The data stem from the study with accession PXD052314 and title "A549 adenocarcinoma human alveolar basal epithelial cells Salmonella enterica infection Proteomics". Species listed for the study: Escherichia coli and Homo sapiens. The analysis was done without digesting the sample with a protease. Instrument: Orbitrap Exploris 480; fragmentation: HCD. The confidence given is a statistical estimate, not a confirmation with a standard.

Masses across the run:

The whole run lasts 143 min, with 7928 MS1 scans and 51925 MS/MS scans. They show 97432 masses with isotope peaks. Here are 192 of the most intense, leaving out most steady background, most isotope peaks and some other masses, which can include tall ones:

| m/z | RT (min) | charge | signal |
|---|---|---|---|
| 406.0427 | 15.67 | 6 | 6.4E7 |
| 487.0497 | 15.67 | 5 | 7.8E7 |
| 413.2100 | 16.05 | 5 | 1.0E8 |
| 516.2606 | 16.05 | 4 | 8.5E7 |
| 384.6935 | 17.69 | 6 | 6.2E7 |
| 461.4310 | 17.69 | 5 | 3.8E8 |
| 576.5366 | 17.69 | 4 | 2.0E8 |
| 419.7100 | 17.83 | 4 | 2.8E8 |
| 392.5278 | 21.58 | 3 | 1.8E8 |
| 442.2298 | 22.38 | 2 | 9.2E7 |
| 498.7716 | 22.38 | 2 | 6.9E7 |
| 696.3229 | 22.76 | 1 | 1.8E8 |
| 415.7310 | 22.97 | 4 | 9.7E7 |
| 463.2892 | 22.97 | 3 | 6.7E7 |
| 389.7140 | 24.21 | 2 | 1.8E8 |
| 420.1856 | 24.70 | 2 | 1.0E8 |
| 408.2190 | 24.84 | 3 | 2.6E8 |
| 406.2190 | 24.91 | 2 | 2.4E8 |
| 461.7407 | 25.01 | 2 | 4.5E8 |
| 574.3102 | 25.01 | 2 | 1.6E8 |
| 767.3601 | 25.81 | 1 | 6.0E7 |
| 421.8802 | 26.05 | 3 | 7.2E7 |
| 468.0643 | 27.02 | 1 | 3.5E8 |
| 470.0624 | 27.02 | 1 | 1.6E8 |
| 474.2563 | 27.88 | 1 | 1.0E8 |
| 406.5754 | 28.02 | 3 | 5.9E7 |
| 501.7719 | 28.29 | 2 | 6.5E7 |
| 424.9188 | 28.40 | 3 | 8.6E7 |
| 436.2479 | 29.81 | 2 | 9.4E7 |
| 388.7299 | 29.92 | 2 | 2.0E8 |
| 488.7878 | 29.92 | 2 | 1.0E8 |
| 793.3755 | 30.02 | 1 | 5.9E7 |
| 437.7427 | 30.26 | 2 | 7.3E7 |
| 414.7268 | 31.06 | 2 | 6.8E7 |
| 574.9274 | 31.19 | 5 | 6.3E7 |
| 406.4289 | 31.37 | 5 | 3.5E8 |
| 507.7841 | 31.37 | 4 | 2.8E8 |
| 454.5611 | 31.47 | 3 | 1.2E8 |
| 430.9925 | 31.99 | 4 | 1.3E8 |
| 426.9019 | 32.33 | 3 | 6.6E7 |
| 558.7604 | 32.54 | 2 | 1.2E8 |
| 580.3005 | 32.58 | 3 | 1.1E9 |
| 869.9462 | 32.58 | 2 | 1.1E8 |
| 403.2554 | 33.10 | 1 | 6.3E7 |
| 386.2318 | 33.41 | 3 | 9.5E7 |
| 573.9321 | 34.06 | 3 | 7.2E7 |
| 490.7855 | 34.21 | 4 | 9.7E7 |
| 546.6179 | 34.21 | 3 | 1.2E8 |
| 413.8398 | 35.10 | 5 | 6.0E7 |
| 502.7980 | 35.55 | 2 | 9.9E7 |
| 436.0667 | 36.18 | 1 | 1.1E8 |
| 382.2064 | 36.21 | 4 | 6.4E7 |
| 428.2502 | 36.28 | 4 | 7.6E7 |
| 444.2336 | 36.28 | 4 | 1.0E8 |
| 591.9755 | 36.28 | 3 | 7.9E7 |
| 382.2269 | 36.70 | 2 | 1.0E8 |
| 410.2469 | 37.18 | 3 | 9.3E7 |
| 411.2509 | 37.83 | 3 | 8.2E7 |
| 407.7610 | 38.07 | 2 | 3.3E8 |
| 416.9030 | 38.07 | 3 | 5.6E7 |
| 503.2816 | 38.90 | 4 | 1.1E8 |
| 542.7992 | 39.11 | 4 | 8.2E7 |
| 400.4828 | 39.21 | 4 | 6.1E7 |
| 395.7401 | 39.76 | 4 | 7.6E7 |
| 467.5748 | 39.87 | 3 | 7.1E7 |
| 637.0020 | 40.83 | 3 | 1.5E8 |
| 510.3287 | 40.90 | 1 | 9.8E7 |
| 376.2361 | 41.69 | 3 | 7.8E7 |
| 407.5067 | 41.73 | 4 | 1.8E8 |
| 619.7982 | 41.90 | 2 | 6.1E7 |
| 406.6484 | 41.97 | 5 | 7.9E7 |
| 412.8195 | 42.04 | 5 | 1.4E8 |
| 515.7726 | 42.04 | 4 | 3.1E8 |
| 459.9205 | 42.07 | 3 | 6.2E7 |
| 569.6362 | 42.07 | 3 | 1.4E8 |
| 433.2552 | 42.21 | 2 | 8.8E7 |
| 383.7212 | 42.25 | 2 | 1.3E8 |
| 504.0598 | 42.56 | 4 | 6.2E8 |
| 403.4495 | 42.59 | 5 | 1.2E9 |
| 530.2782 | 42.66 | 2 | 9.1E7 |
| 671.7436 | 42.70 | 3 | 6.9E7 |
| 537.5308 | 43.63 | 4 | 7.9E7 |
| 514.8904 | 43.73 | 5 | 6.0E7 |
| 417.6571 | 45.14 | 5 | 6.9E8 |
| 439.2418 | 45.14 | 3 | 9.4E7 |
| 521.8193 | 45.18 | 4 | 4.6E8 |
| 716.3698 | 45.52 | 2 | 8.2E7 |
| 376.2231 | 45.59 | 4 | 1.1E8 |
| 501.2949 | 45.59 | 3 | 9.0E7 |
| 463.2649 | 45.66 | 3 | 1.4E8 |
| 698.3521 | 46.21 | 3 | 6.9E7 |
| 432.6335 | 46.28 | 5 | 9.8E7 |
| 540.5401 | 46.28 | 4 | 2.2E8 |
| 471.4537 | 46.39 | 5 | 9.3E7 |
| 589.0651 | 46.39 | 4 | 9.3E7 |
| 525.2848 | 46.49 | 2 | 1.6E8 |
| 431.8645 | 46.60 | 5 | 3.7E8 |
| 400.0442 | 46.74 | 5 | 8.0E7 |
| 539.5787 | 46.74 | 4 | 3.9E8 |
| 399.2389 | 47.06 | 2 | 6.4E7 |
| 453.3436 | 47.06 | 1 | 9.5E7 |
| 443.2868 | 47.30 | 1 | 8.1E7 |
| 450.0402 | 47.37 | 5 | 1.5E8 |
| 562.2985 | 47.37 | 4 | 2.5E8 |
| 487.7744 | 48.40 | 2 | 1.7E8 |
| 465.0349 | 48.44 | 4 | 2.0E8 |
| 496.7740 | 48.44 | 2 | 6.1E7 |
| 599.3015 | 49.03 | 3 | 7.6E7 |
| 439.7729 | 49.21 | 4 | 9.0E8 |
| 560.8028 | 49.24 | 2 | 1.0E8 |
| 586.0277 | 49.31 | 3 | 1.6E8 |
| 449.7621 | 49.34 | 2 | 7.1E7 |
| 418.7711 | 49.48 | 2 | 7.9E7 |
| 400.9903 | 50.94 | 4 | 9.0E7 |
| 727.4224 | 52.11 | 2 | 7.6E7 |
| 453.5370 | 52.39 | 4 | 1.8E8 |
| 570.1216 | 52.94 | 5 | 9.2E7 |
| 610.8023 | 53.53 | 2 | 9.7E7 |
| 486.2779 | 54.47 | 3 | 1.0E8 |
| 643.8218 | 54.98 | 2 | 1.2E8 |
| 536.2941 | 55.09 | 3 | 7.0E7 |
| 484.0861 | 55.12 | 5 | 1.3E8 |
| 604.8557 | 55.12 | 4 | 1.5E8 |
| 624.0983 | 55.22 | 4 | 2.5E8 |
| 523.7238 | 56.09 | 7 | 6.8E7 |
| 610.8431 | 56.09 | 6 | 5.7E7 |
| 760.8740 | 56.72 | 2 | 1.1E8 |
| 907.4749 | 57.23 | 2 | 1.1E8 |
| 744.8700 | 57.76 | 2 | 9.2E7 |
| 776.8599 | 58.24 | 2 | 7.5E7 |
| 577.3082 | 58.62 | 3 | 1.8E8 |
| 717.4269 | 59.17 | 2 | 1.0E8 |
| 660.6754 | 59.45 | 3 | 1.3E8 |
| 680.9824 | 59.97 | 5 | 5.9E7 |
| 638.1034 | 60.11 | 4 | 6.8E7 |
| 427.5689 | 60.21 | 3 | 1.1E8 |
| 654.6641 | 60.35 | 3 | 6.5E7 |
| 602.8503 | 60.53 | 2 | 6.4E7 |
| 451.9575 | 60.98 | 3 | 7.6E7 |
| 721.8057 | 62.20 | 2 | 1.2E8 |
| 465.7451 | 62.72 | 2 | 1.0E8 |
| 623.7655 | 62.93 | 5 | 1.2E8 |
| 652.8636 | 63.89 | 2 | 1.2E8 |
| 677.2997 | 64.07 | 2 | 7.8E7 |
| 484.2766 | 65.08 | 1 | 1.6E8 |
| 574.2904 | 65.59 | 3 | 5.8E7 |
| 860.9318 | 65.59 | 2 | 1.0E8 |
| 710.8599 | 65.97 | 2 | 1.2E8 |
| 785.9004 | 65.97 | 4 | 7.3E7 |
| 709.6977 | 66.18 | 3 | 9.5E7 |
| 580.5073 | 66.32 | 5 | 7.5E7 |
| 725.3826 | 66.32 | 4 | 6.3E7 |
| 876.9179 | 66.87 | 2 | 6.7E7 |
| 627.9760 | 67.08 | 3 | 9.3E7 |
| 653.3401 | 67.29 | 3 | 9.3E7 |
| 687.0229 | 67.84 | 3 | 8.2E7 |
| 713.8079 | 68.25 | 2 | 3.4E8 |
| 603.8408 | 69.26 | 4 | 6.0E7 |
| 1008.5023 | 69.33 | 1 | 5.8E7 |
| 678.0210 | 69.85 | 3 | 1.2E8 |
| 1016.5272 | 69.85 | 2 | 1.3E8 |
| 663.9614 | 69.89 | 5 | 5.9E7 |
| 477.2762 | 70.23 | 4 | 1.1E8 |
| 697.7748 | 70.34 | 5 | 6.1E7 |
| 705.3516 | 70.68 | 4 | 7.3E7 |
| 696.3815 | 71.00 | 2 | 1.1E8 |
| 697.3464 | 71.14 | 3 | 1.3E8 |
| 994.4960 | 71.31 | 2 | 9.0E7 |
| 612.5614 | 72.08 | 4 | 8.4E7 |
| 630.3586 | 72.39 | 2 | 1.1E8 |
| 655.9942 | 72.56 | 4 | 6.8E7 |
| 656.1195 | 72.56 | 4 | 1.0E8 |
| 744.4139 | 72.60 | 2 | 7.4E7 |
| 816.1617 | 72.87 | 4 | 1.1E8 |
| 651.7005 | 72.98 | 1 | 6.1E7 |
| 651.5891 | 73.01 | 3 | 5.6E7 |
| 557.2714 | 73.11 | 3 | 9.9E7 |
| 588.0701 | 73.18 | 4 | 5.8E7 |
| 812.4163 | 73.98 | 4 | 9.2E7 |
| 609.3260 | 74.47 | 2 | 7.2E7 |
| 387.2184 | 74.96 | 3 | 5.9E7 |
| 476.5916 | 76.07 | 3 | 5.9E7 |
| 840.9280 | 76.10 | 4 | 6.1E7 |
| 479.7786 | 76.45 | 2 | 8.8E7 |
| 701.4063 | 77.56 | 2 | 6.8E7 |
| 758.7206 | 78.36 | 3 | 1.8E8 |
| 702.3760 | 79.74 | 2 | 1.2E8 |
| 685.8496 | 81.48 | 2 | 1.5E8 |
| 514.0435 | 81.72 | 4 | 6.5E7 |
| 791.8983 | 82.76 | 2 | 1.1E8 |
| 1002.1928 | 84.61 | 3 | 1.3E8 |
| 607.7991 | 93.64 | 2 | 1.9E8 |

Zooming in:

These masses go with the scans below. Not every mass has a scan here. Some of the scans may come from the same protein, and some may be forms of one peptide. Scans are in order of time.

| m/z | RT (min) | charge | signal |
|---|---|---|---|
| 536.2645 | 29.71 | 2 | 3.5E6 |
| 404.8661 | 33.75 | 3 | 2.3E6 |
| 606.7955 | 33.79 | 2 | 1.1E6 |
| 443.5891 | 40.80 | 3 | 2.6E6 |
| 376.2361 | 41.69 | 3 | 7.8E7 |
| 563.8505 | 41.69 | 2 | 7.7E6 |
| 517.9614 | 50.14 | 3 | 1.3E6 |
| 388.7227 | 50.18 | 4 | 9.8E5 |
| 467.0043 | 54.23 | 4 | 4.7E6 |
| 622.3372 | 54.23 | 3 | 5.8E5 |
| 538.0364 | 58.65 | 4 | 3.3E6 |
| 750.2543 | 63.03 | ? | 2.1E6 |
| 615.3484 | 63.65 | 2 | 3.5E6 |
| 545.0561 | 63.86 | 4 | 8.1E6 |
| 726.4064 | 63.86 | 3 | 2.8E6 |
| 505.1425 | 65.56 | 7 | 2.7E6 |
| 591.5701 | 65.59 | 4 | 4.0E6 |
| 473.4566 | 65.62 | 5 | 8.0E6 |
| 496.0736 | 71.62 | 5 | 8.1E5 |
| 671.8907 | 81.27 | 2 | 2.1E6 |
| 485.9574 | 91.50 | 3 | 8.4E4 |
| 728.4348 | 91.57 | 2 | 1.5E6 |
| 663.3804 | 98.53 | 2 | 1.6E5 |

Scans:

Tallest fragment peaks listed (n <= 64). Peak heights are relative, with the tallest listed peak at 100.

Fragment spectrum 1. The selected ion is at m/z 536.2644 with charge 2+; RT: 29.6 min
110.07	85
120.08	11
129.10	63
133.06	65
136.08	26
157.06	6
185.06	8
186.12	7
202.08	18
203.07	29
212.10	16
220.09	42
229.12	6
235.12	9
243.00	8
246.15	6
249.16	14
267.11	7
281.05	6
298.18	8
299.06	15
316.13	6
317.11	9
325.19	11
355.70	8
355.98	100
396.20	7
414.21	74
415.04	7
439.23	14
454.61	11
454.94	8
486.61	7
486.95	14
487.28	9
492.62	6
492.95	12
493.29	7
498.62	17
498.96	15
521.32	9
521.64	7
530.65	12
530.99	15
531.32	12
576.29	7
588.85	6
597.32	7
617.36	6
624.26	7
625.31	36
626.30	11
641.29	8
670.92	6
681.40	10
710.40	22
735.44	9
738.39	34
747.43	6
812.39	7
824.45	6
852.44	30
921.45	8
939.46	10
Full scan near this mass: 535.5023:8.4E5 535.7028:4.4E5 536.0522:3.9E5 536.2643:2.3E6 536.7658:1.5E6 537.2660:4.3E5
Suggested sequence: IYHPNINSN, 99%
From: Ubiquitin-conjugating enzyme E2 D3 (UBE2D3, P61077) (or a close relative)
Fragment matches:
ion	m/z
H immonium	110.07
y1	133.06
Y immonium	136.08
y2-H2O	202.08
y2-NH3	203.07
internal PN	212.10
y2	220.09
internal HP	235.12
a2	249.16
y3-H2O	316.13
y3-NH3	317.11
internal PNI	325.19
b3-H2O	396.20
b3	414.21
internal PNIN	439.23
b5	625.31
y6-NH3	641.29
a6	710.40
b6	738.39
b7	852.44
b8-H2O	921.45
b8	939.46

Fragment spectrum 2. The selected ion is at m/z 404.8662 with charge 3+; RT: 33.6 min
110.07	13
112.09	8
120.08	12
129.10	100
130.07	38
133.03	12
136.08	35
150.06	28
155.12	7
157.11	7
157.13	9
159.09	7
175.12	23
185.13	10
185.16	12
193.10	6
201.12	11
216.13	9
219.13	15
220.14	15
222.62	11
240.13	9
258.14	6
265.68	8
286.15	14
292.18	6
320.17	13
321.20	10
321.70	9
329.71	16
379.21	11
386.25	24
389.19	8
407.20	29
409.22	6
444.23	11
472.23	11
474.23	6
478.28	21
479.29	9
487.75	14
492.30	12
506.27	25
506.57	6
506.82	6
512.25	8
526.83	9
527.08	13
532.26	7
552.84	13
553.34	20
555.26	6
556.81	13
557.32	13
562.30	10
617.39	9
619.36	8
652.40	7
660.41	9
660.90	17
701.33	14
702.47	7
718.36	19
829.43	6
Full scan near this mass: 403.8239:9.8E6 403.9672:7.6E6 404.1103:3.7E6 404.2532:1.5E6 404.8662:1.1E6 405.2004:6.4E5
Suggested sequence: REWTQKYAM, 99%
From: Ubiquitin-conjugating enzyme E2 D3 (UBE2D3, P61077) (or a close relative)
Fragment matches:
ion	m/z
R-NH3 immonium	112.09
Y immonium	136.08
y1	150.06
W immonium	159.09
b2	286.15
b3	472.23
b7-H2O++	487.75
y4	512.25
b8++	532.26
b4-H2O	555.26
b5	701.33
b6	829.43

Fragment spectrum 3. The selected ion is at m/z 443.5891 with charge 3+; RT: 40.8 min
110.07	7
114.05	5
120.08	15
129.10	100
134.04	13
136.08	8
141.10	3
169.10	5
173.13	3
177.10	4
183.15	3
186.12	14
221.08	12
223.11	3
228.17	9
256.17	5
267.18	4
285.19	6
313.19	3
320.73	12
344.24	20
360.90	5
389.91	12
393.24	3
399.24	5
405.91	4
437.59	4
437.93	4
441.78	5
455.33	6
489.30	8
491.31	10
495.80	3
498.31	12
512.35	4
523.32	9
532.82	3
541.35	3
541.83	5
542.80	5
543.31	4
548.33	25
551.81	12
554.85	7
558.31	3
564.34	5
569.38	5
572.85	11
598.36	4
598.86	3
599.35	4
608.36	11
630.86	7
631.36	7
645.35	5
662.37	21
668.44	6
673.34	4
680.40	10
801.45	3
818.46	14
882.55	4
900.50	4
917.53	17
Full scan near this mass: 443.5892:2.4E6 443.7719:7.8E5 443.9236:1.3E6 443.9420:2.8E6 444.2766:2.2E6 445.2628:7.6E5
Suggested sequence: (+42.01)-ALKRINKELSD, 99%
From: Ubiquitin-conjugating enzyme E2 D3 (UBE2D3, P61077)
Fragment matches:
ion	m/z
b1	114.05
y1	134.04
y2	221.08
y10+++	405.91
precursor-H2O+++	437.59
precursor-H2O+++ isotope	437.93
b8-H2O++	489.30
b8++	498.31
y9++	551.81
b9++	554.85
b10++	598.36
y10-H2O++	599.35
y10++	608.36

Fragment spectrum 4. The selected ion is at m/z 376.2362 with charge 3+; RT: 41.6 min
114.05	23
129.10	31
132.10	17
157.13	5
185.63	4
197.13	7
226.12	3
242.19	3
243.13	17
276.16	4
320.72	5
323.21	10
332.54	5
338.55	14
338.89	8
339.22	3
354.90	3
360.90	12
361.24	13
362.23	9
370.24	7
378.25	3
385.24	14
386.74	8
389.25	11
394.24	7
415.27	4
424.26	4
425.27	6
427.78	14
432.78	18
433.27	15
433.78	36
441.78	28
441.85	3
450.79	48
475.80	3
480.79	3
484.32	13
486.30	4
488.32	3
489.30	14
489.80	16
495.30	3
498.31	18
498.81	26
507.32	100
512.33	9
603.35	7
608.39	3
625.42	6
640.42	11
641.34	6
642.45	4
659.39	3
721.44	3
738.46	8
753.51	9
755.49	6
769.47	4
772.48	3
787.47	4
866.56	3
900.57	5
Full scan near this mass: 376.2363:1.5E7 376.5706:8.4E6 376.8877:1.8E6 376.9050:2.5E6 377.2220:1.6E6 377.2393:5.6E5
Against scan 3, this peptide measures about 202.06 Da lighter. The peaks in common include that scan's b1 and b8++. Shifted by that mass, divided by the ion's charge: scan 3's y9++ to 450.79 (y7++ here).
Suggested sequence: (+42.01)-ALKRINKEL, 99%
From: Ubiquitin-conjugating enzyme E2 D3 (UBE2D3, P61077)
Fragment matches:
ion	m/z
b1	114.05
y1	132.10
y2-H2O	243.13
precursor-H2O+++	370.24
y6++	386.74
b7-NH3++	425.27
b7++	433.78
y7-H2O++	441.78
y7++	450.79
b8-H2O++	489.30
b8-NH3++	489.80
b8++	498.31
internal KRIN	512.33
b6-NH3	721.44
b6	738.46
y6	772.48
b7	866.56
y7	900.57

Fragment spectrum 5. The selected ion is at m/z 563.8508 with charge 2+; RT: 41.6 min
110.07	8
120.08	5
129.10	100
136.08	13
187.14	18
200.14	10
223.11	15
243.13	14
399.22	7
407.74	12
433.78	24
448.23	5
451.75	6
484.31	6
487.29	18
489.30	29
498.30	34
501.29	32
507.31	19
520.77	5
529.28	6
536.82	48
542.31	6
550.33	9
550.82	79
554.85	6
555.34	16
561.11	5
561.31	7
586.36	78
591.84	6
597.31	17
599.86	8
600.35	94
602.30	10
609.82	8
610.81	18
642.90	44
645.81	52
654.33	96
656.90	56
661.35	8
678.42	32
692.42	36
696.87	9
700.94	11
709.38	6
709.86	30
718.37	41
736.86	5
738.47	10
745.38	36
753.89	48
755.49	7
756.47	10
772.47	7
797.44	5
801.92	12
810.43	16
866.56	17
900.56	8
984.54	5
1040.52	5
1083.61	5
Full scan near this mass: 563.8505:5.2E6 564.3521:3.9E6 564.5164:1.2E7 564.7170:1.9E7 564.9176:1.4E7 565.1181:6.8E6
The same neutral mass as scan 4, at another charge and at about the same time. Recurring here: that scan's b6, b7, b7++, b8++, y6 and y7.
Suggested sequence: (+42.01)-ALKRINKEL, 90%
From: Ubiquitin-conjugating enzyme E2 D3 (UBE2D3, P61077)
Fragment matches:
ion	m/z
y2-H2O	243.13
b7++	433.78
b8-H2O++	489.30
b8++	498.30
precursor-H2O++	554.85
precursor-NH3++	555.34
b6	738.47
y6	772.47
b7	866.56
y7	900.56

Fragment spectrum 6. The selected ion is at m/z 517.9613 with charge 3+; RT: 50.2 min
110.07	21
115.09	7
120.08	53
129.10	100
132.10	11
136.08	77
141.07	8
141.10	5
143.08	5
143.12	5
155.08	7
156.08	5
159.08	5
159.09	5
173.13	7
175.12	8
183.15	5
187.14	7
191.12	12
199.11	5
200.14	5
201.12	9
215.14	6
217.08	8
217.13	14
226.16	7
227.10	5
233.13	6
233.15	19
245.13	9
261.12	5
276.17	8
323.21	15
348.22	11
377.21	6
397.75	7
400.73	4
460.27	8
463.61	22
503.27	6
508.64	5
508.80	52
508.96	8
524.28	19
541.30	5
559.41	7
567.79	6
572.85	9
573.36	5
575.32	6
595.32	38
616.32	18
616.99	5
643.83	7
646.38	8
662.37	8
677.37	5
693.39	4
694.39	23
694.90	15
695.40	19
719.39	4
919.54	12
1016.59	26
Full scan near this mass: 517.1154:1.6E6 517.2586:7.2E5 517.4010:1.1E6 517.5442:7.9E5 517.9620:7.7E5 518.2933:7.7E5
Suggested sequence: YPFKPPKVAFTTR, 99%
From: Ubiquitin-conjugating enzyme E2 D3 (UBE2D3, P61077) (or a close relative)
Fragment matches:
ion	m/z
F immonium	120.08
Y immonium	136.08
y1	175.12
internal PF-CO	217.13
internal KP	226.16
a2	233.13
internal PF	245.13
b2	261.12
y2	276.17
internal KPP	323.21
y3	377.21
y8++	460.27
y12+++	463.61
y9++	508.80
y4	524.28
y10++	572.85
y5	595.32
y11++	646.38
y6	694.39
y12++	694.90
y12++ isotope	695.40
y8	919.54
y9	1016.59

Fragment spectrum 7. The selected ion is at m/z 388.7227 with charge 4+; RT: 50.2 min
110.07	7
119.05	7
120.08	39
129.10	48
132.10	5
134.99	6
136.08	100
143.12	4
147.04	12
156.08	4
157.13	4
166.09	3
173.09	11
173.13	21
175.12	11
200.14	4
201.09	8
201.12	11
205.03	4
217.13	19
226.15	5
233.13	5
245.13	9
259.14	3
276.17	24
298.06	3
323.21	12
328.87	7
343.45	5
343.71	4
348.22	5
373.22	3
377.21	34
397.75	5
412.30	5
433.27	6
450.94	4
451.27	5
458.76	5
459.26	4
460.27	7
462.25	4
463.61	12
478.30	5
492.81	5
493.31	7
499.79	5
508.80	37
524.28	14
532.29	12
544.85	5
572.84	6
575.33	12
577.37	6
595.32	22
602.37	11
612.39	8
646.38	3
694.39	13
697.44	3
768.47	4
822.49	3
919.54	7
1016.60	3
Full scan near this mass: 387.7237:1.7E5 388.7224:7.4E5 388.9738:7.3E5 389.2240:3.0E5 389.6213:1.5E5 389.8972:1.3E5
The same neutral mass as scan 6, at another charge and at about the same time. Shared peaks include that scan's y6, y8, y8++, y9, y9++, y10++, y11++ and y12+++.
Suggested sequence: YPFKPPKVAFTTR, 99%
From: Ubiquitin-conjugating enzyme E2 D3 (UBE2D3, P61077) (or a close relative)
Fragment matches:
ion	m/z
F immonium	120.08
Y immonium	136.08
y1	175.12
internal PF-CO	217.13
internal KP	226.15
a2	233.13
internal PF	245.13
y2-NH3	259.14
y2	276.17
internal KPP	323.21
internal PFK	373.22
y3	377.21
y8-H2O++	451.27
y8++	460.27
y12+++	463.61
internal PPKVA	493.31
y9-H2O++	499.79
y9++	508.80
y4	524.28
y10++	572.84
y5	595.32
y11++	646.38
y6	694.39
y7	822.49
y8	919.54
y9	1016.60

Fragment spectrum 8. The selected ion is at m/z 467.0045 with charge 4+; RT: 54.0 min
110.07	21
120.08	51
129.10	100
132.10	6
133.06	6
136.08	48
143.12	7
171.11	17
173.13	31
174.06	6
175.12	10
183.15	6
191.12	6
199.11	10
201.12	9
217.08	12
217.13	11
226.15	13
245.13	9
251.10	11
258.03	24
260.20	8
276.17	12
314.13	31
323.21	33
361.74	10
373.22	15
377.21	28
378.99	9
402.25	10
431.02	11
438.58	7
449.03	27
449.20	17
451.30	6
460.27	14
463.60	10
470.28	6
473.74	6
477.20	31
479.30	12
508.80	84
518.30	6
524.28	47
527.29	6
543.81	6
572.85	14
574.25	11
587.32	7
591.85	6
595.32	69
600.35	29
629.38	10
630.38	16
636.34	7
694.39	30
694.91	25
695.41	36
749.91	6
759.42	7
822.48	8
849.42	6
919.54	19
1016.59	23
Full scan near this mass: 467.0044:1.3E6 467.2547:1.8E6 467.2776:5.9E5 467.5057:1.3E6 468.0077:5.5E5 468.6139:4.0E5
Relative to scan 6, the neutral mass is about 313.13 Da heavier. The peaks in common include that scan's y6, y8, y8++, y9, y9++, y10++, y12++ and y12+++. Moved by the same mass: scan 6's b2 to 574.25 (b5 here).
Suggested sequence: PTDYPFKPPKVAFTTR, 99%
From: Ubiquitin-conjugating enzyme E2 D3 (UBE2D3, P61077) (or a close relative)
Fragment matches:
ion	m/z
F immonium	120.08
Y immonium	136.08
a2	171.11
y1	175.12
b2	199.11
internal TD	217.08
internal PF-CO	217.13
internal KP	226.15
internal PF	245.13
y2	276.17
b3	314.13
internal KPP	323.21
internal PFK	373.22
y3	377.21
a4	449.20
y8++	460.27
y12+++	463.60
internal PFKP	470.28
b8++	473.74
b4	477.20
y9++	508.80
y4	524.28
y10++	572.85
b5	574.25
y5	595.32
y6	694.39
y12++	694.91
y12++ isotope	695.41
y7	822.48
b7	849.42
y8	919.54
y9	1016.59

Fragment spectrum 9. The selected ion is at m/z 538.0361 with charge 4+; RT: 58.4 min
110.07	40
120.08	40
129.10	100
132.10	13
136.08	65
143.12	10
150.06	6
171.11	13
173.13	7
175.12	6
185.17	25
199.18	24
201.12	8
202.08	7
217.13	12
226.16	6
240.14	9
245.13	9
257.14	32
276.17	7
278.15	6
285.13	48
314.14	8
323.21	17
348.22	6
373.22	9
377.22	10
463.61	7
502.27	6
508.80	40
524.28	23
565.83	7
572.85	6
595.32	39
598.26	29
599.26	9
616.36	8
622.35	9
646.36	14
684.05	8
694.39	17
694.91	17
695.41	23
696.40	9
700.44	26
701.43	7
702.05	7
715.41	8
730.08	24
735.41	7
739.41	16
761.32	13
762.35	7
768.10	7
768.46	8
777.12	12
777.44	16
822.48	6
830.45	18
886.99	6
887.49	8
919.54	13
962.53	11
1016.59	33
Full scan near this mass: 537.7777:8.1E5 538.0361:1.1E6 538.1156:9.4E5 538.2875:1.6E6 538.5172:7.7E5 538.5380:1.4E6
Relative to scan 8, this peptide measures about 284.13 Da heavier. Recurring here: scan 8's y6, y7, y8, y9, y9++, y10++, y12++ and y12+++. Shifted by that mass: that scan's b3 to 598.26 (b5 here), b4 to 761.32 (b6 here).
Suggested sequence: HFPTDYPFKPPKVAFTTR, 99%
From: Ubiquitin-conjugating enzyme E2 D3 (UBE2D3, P61077) (or a close relative)
Fragment matches:
ion	m/z
H immonium	110.07
F immonium	120.08
Y immonium	136.08
internal VA-CO	143.12
internal VA	171.11
y1	175.12
internal FP-CO	217.13
internal KP	226.16
internal FP	245.13
a2	257.14
y2	276.17
b2	285.13
internal PTD	314.14
internal KPP	323.21
internal PFK	373.22
y3	377.22
y12+++	463.61
y9++	508.80
y4	524.28
y10++	572.85
y5	595.32
b5	598.26
y6	694.39
y12++	694.91
y12++ isotope	695.41
b6	761.32
y7	822.48
y8	919.54
y9	1016.59

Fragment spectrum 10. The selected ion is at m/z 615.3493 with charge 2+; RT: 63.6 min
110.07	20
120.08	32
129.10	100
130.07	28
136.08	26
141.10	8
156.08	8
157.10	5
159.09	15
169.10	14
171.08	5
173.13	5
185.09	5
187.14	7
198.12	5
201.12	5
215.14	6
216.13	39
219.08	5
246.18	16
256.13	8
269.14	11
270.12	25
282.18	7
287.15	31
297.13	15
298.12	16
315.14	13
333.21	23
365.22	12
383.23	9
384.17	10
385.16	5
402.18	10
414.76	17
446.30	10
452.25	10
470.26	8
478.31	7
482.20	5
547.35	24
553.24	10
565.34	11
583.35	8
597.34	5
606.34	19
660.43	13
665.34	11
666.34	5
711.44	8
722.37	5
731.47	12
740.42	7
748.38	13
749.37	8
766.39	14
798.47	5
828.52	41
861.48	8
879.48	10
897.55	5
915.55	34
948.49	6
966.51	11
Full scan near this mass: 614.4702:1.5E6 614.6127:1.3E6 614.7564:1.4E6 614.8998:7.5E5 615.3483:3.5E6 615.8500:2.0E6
Suggested sequence: QWSPALTISKV, 99%
From: Ubiquitin-conjugating enzyme E2 D3 (UBE2D3, P61077) (or a close relative)
Fragment matches:
ion	m/z
internal PA-CO	141.10
internal SP-CO	157.10
W immonium	159.09
internal PA	169.10
internal IS-CO	173.13
internal SP	185.09
internal LT-CO	187.14
internal SK-H2O	198.12
internal IS	201.12
internal LT	215.14
internal SK	216.13
y2	246.18
internal SPA	256.13
internal PAL	282.18
a2	287.15
b2-H2O	297.13
b2-NH3	298.12
b2	315.14
y3	333.21
internal PALT	383.23
b3-H2O	384.17
b3-NH3	385.16
b3	402.18
y8++	414.76
y4	446.30
b4-NH3	482.20
y5	547.35
b5-NH3	553.24
internal PALTIS	583.35
precursor-H2O++	606.34
y6	660.43
b6-H2O	665.34
y7	731.47
b7-H2O	766.39
y8	828.52
b8-H2O	879.48
y9-H2O	897.55
y9	915.55
b9-H2O	966.51

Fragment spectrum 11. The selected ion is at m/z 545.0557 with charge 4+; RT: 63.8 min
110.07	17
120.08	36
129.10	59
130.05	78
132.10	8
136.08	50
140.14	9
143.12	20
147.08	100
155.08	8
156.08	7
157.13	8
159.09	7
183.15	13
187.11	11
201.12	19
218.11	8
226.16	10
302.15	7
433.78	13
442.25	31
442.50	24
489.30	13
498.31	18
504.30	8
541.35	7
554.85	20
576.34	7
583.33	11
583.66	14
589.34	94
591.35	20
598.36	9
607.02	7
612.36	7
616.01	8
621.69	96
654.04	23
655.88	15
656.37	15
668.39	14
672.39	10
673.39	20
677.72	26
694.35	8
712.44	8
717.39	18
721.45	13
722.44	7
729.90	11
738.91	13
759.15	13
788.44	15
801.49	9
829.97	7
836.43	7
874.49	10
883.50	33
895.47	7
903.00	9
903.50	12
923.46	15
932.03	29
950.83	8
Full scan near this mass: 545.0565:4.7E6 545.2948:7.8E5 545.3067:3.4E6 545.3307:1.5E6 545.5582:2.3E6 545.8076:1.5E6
Relative to scan 3, the neutral mass is about 848.45 Da heavier. Recurring here: scan 3's b8++, b9++ and b10++.
Suggested sequence: (+42.01)-ALKRINKELSDLARDPPAQ, 99%
From: Ubiquitin-conjugating enzyme E2 D3 (UBE2D3, P61077)
Fragment matches:
ion	m/z
y1-NH3	130.05
y1	147.08
internal LS	201.12
y2	218.11
b7++	433.78
b8-H2O++	489.30
b8++	498.31
b9++	554.85
b15+++	589.34
b10++	598.36
b16+++	621.69
b17+++	654.04
b11++	655.88
b18+++	677.72
b15-H2O++	874.49
b15++	883.50
b16++	932.03

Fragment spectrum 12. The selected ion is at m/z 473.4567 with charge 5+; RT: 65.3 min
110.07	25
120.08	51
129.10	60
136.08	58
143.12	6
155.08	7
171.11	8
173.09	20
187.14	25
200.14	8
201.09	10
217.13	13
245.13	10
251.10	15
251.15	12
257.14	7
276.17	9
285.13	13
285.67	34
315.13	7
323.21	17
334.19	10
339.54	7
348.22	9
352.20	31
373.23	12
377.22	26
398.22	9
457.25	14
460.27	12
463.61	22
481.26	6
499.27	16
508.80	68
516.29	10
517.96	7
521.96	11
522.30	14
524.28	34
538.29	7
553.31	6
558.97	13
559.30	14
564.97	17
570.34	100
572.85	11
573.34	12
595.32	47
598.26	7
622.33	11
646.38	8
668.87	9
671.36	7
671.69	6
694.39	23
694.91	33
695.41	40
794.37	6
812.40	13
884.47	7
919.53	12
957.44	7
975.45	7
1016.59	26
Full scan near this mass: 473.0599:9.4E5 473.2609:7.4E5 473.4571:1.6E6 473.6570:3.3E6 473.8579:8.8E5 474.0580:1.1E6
Relative to scan 9, this peptide measures about 214.13 Da heavier. Shared peaks include that scan's y5, y6, y8, y9, y9++, y10++, y12++ and y12+++. Moved by the same mass: scan 9's b2 to 499.27 (b4 here), b5 to 812.40 (b7 here), b6 to 975.45 (b8 here).
Suggested sequence: TIHFPTDYPFKPPKVAFTTR, 99%
From: Ubiquitin-conjugating enzyme E2 D3 (UBE2D3, P61077) (or a close relative)
Fragment matches:
ion	m/z
H immonium	110.07
F immonium	120.08
Y immonium	136.08
internal VA-CO	143.12
internal VA	171.11
a2	187.14
internal FP-CO	217.13
internal FP	245.13
internal IH	251.15
internal HF-CO	257.14
y2	276.17
internal HF	285.13
internal KPP	323.21
b3-H2O	334.19
y9+++	339.54
b3	352.20
internal PFK	373.23
y3	377.22
internal IHF	398.22
y8++	460.27
y12+++	463.61
b4-H2O	481.26
b4	499.27
y9++	508.80
y13+++	517.96
y4	524.28
y10++	572.85
y10++ isotope	573.34
y5	595.32
y16+++	622.33
y11++	646.38
y17+++	671.36
y6	694.39
y12++	694.91
y12++ isotope	695.41
b7	812.40
y15++	884.47
y8	919.53
b8	975.45
y9	1016.59

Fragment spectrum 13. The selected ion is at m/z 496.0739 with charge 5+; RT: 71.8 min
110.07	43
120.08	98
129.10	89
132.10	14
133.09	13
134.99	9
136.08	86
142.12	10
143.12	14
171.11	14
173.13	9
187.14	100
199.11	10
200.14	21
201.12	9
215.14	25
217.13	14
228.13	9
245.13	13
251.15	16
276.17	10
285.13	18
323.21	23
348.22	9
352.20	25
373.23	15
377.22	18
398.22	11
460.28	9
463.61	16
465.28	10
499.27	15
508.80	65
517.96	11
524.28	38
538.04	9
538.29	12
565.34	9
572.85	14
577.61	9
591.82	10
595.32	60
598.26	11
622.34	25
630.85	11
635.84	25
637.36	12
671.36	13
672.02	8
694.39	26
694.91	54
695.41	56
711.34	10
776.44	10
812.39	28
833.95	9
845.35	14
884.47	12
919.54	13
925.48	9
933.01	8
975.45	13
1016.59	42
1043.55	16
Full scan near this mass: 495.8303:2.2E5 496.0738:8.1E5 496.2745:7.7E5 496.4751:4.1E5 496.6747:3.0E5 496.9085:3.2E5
Compared with scan 12, this peptide measures about 113.09 Da heavier. Recurring here: scan 12's y9++, y10++, y12++, y12+++, y13+++, y15++, y16+++ and y17+++. Moved by the same mass: scan 12's b3 to 465.28 (b4 here), b7 to 925.48 (b8 here).
Suggested sequence: LTIHFPTDYPFKPPKVAFTTR, 99%
From: Ubiquitin-conjugating enzyme E2 D3 (UBE2D3, P61077) (or a close relative)
Fragment matches:
ion	m/z
H immonium	110.07
F immonium	120.08
Y immonium	136.08
internal VA-CO	143.12
internal VA	171.11
a2	187.14
internal PT	199.11
b2	215.14
internal FP-CO	217.13
internal FP	245.13
internal IH	251.15
y2	276.17
internal HF	285.13
internal KPP	323.21
internal TIH	352.20
internal PFK	373.23
y3	377.22
internal IHF	398.22
y8++	460.28
y12+++	463.61
b4	465.28
internal TIHF	499.27
y9++	508.80
y13+++	517.96
y4	524.28
y10++	572.85
y5	595.32
y16+++	622.34
y17+++	671.36
y6	694.39
y12++	694.91
y12++ isotope	695.41
y13++	776.44
y14++	833.95
y15++	884.47
y8	919.54
b8	925.48
y16++	933.01
y9	1016.59

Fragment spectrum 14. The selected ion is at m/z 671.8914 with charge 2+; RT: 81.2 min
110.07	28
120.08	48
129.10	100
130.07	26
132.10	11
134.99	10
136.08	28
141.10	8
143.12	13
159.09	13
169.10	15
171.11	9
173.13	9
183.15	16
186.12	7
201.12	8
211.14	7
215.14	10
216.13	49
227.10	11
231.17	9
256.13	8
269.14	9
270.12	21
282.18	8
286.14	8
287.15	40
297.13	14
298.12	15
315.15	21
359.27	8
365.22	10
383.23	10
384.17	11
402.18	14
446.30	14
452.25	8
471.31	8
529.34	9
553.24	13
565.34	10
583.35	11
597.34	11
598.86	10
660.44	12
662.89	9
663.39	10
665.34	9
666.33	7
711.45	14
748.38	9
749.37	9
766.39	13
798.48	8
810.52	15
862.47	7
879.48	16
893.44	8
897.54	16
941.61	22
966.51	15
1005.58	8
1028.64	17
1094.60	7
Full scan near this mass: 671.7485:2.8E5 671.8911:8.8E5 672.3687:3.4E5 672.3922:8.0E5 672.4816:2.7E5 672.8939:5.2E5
Compared with scan 10, this peptide measures about 113.08 Da heavier. The peaks in common include that scan's b2 and b3. Moved by the same mass, divided by the ion's charge: scan 10's y2 to 359.27 (y3 here), y3 to 446.30 (y4 here), y5 to 660.44 (y6 here), y8 to 941.61 (y9 here), y8++ to 471.31 (y9++ here).
Suggested sequence: QWSPALTISKVL, 99%
From: Ubiquitin-conjugating enzyme E2 D3 (UBE2D3, P61077) (or a close relative)
Fragment matches:
ion	m/z
y1	132.10
W immonium	159.09
y2	231.17
internal SPA	256.13
internal PAL	282.18
a2	287.15
b2-H2O	297.13
b2-NH3	298.12
b2	315.15
y3	359.27
internal PALT	383.23
b3-H2O	384.17
b3	402.18
y4	446.30
y9++	471.31
b5-NH3	553.24
internal PALTIS	583.35
b11-H2O++	597.34
y11-H2O++	598.86
y6	660.44
precursor-H2O++	662.89
precursor-H2O++ isotope	663.39
b6-H2O	665.34
b6-NH3	666.33
b7-H2O	766.39
b8-H2O	879.48
y9	941.61
b9-H2O	966.51
y10	1028.64
b10-H2O	1094.60

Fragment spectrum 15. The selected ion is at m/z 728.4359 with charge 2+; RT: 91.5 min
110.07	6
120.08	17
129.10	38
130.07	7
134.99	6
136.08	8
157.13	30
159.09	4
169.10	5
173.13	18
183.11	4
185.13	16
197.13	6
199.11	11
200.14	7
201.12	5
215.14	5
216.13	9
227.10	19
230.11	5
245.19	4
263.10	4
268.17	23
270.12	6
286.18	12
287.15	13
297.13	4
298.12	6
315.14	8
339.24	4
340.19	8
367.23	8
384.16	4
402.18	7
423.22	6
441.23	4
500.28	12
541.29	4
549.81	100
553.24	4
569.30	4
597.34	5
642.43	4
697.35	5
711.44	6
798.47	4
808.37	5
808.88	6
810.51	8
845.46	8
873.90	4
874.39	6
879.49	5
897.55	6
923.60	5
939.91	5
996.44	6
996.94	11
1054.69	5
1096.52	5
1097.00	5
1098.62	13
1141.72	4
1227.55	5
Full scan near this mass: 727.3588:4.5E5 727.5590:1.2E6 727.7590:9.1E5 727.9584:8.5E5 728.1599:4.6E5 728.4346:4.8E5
Relative to scan 14, the neutral mass is about 113.09 Da heavier. Shared peaks include that scan's b2 and b3. Moved by the same mass: that scan's y1 to 245.19 (y2 here), y9 to 1054.69 (y10 here), y10 to 1141.72 (y11 here).
Suggested sequence: QWSPALTISKVLL, 90%
From: Ubiquitin-conjugating enzyme E2 D3 (UBE2D3, P61077) (or a close relative)
Fragment matches:
ion	m/z
W immonium	159.09
y2	245.19
a2	287.15
b2-H2O	297.13
b2-NH3	298.12
b2	315.14
b3-H2O	384.16
b3	402.18
b5-NH3	553.24
b11-H2O++	597.34
b8-H2O	879.49
y10	1054.69
y11	1141.72

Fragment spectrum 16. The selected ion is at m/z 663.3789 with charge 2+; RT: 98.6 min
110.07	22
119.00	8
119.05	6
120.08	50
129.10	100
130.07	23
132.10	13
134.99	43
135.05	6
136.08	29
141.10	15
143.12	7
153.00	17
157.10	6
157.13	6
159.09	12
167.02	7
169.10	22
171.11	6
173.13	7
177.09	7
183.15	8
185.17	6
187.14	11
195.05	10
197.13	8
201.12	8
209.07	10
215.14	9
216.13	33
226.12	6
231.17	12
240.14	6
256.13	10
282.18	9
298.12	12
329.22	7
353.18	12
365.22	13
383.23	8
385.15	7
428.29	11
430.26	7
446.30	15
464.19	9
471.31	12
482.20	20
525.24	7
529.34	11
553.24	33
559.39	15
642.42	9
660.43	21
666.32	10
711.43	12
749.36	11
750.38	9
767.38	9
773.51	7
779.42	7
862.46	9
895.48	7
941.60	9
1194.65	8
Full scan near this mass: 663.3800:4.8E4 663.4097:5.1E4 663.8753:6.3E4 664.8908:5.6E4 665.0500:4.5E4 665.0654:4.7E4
Against scan 14, the neutral mass is about 17.02 Da lighter. Shared peaks include that scan's y1, y2, y4, y6, y9 and y9++. Shifted by that mass: scan 14's b2 to 298.12, b3 to 385.15.
Suggested sequence: (-17.03)-QWSPALTISKVL, 99%
From: Ubiquitin-conjugating enzyme E2 D3 (UBE2D3, P61077) (or a close relative)
Fragment matches:
ion	m/z
y1	132.10
W immonium	159.09
y2	231.17
internal SPA	256.13
internal PAL	282.18
b2	298.12
internal ISK	329.22
internal PALT	383.23
b3	385.15
y4-H2O	428.29
internal TISK	430.26
y4	446.30
b4-H2O	464.19
y9++	471.31
b4	482.20
a5	525.24
b5	553.24
y5	559.39
y6-H2O	642.42
y6	660.43
b6	666.32
b7-H2O	749.36
b7	767.38
y7	773.51
b8-H2O	862.46
y9	941.60
b11	1194.65

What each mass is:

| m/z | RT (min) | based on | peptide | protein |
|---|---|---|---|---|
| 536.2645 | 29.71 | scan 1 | IYHPNINSN | UBE2D3 (or a close relative) |
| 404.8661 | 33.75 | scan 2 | REWTQKYAM | UBE2D3 (or a close relative) |
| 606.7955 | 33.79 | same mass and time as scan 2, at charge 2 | REWTQKYAM | UBE2D3 (or a close relative) |
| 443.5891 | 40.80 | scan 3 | (+42.01)-ALKRINKELSD | UBE2D3 |
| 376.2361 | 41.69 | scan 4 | (+42.01)-ALKRINKEL | UBE2D3 |
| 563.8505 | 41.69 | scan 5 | (+42.01)-ALKRINKEL | UBE2D3 |
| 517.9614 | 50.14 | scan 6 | YPFKPPKVAFTTR | UBE2D3 (or a close relative) |
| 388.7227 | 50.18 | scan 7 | YPFKPPKVAFTTR | UBE2D3 (or a close relative) |
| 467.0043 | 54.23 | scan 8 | PTDYPFKPPKVAFTTR | UBE2D3 (or a close relative) |
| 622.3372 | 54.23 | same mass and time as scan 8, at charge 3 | PTDYPFKPPKVAFTTR | UBE2D3 (or a close relative) |
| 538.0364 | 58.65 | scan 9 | HFPTDYPFKPPKVAFTTR | UBE2D3 (or a close relative) |
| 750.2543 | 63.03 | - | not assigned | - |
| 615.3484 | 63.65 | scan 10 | QWSPALTISKV | UBE2D3 (or a close relative) |
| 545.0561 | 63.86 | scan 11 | (+42.01)-ALKRINKELSDLARDPPAQ | UBE2D3 |
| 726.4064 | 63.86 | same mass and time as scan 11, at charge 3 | (+42.01)-ALKRINKELSDLARDPPAQ | UBE2D3 |
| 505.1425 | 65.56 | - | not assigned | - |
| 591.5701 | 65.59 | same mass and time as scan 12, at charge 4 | TIHFPTDYPFKPPKVAFTTR | UBE2D3 (or a close relative) |
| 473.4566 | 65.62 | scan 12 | TIHFPTDYPFKPPKVAFTTR | UBE2D3 (or a close relative) |
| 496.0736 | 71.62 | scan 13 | LTIHFPTDYPFKPPKVAFTTR | UBE2D3 (or a close relative) |
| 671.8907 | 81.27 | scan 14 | QWSPALTISKVL | UBE2D3 (or a close relative) |
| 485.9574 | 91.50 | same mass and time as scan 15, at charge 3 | QWSPALTISKVLL | UBE2D3 (or a close relative) |
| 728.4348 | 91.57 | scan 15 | QWSPALTISKVLL | UBE2D3 (or a close relative) |
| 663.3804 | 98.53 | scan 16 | (-17.03)-QWSPALTISKVL | UBE2D3 (or a close relative) |

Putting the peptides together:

- Scans 1, 2, 3, 4, 5, 6, 7, 8, 9, 10, 11, 12, 13, 14, 15 and 16: 13 peptides of Ubiquitin-conjugating enzyme E2 D3 (UBE2D3, P61077). These scans cover residues 2-20, 52-81, 92-104 and 139-147 of its 147 residues. 10 of the peptides could also come from a close relative.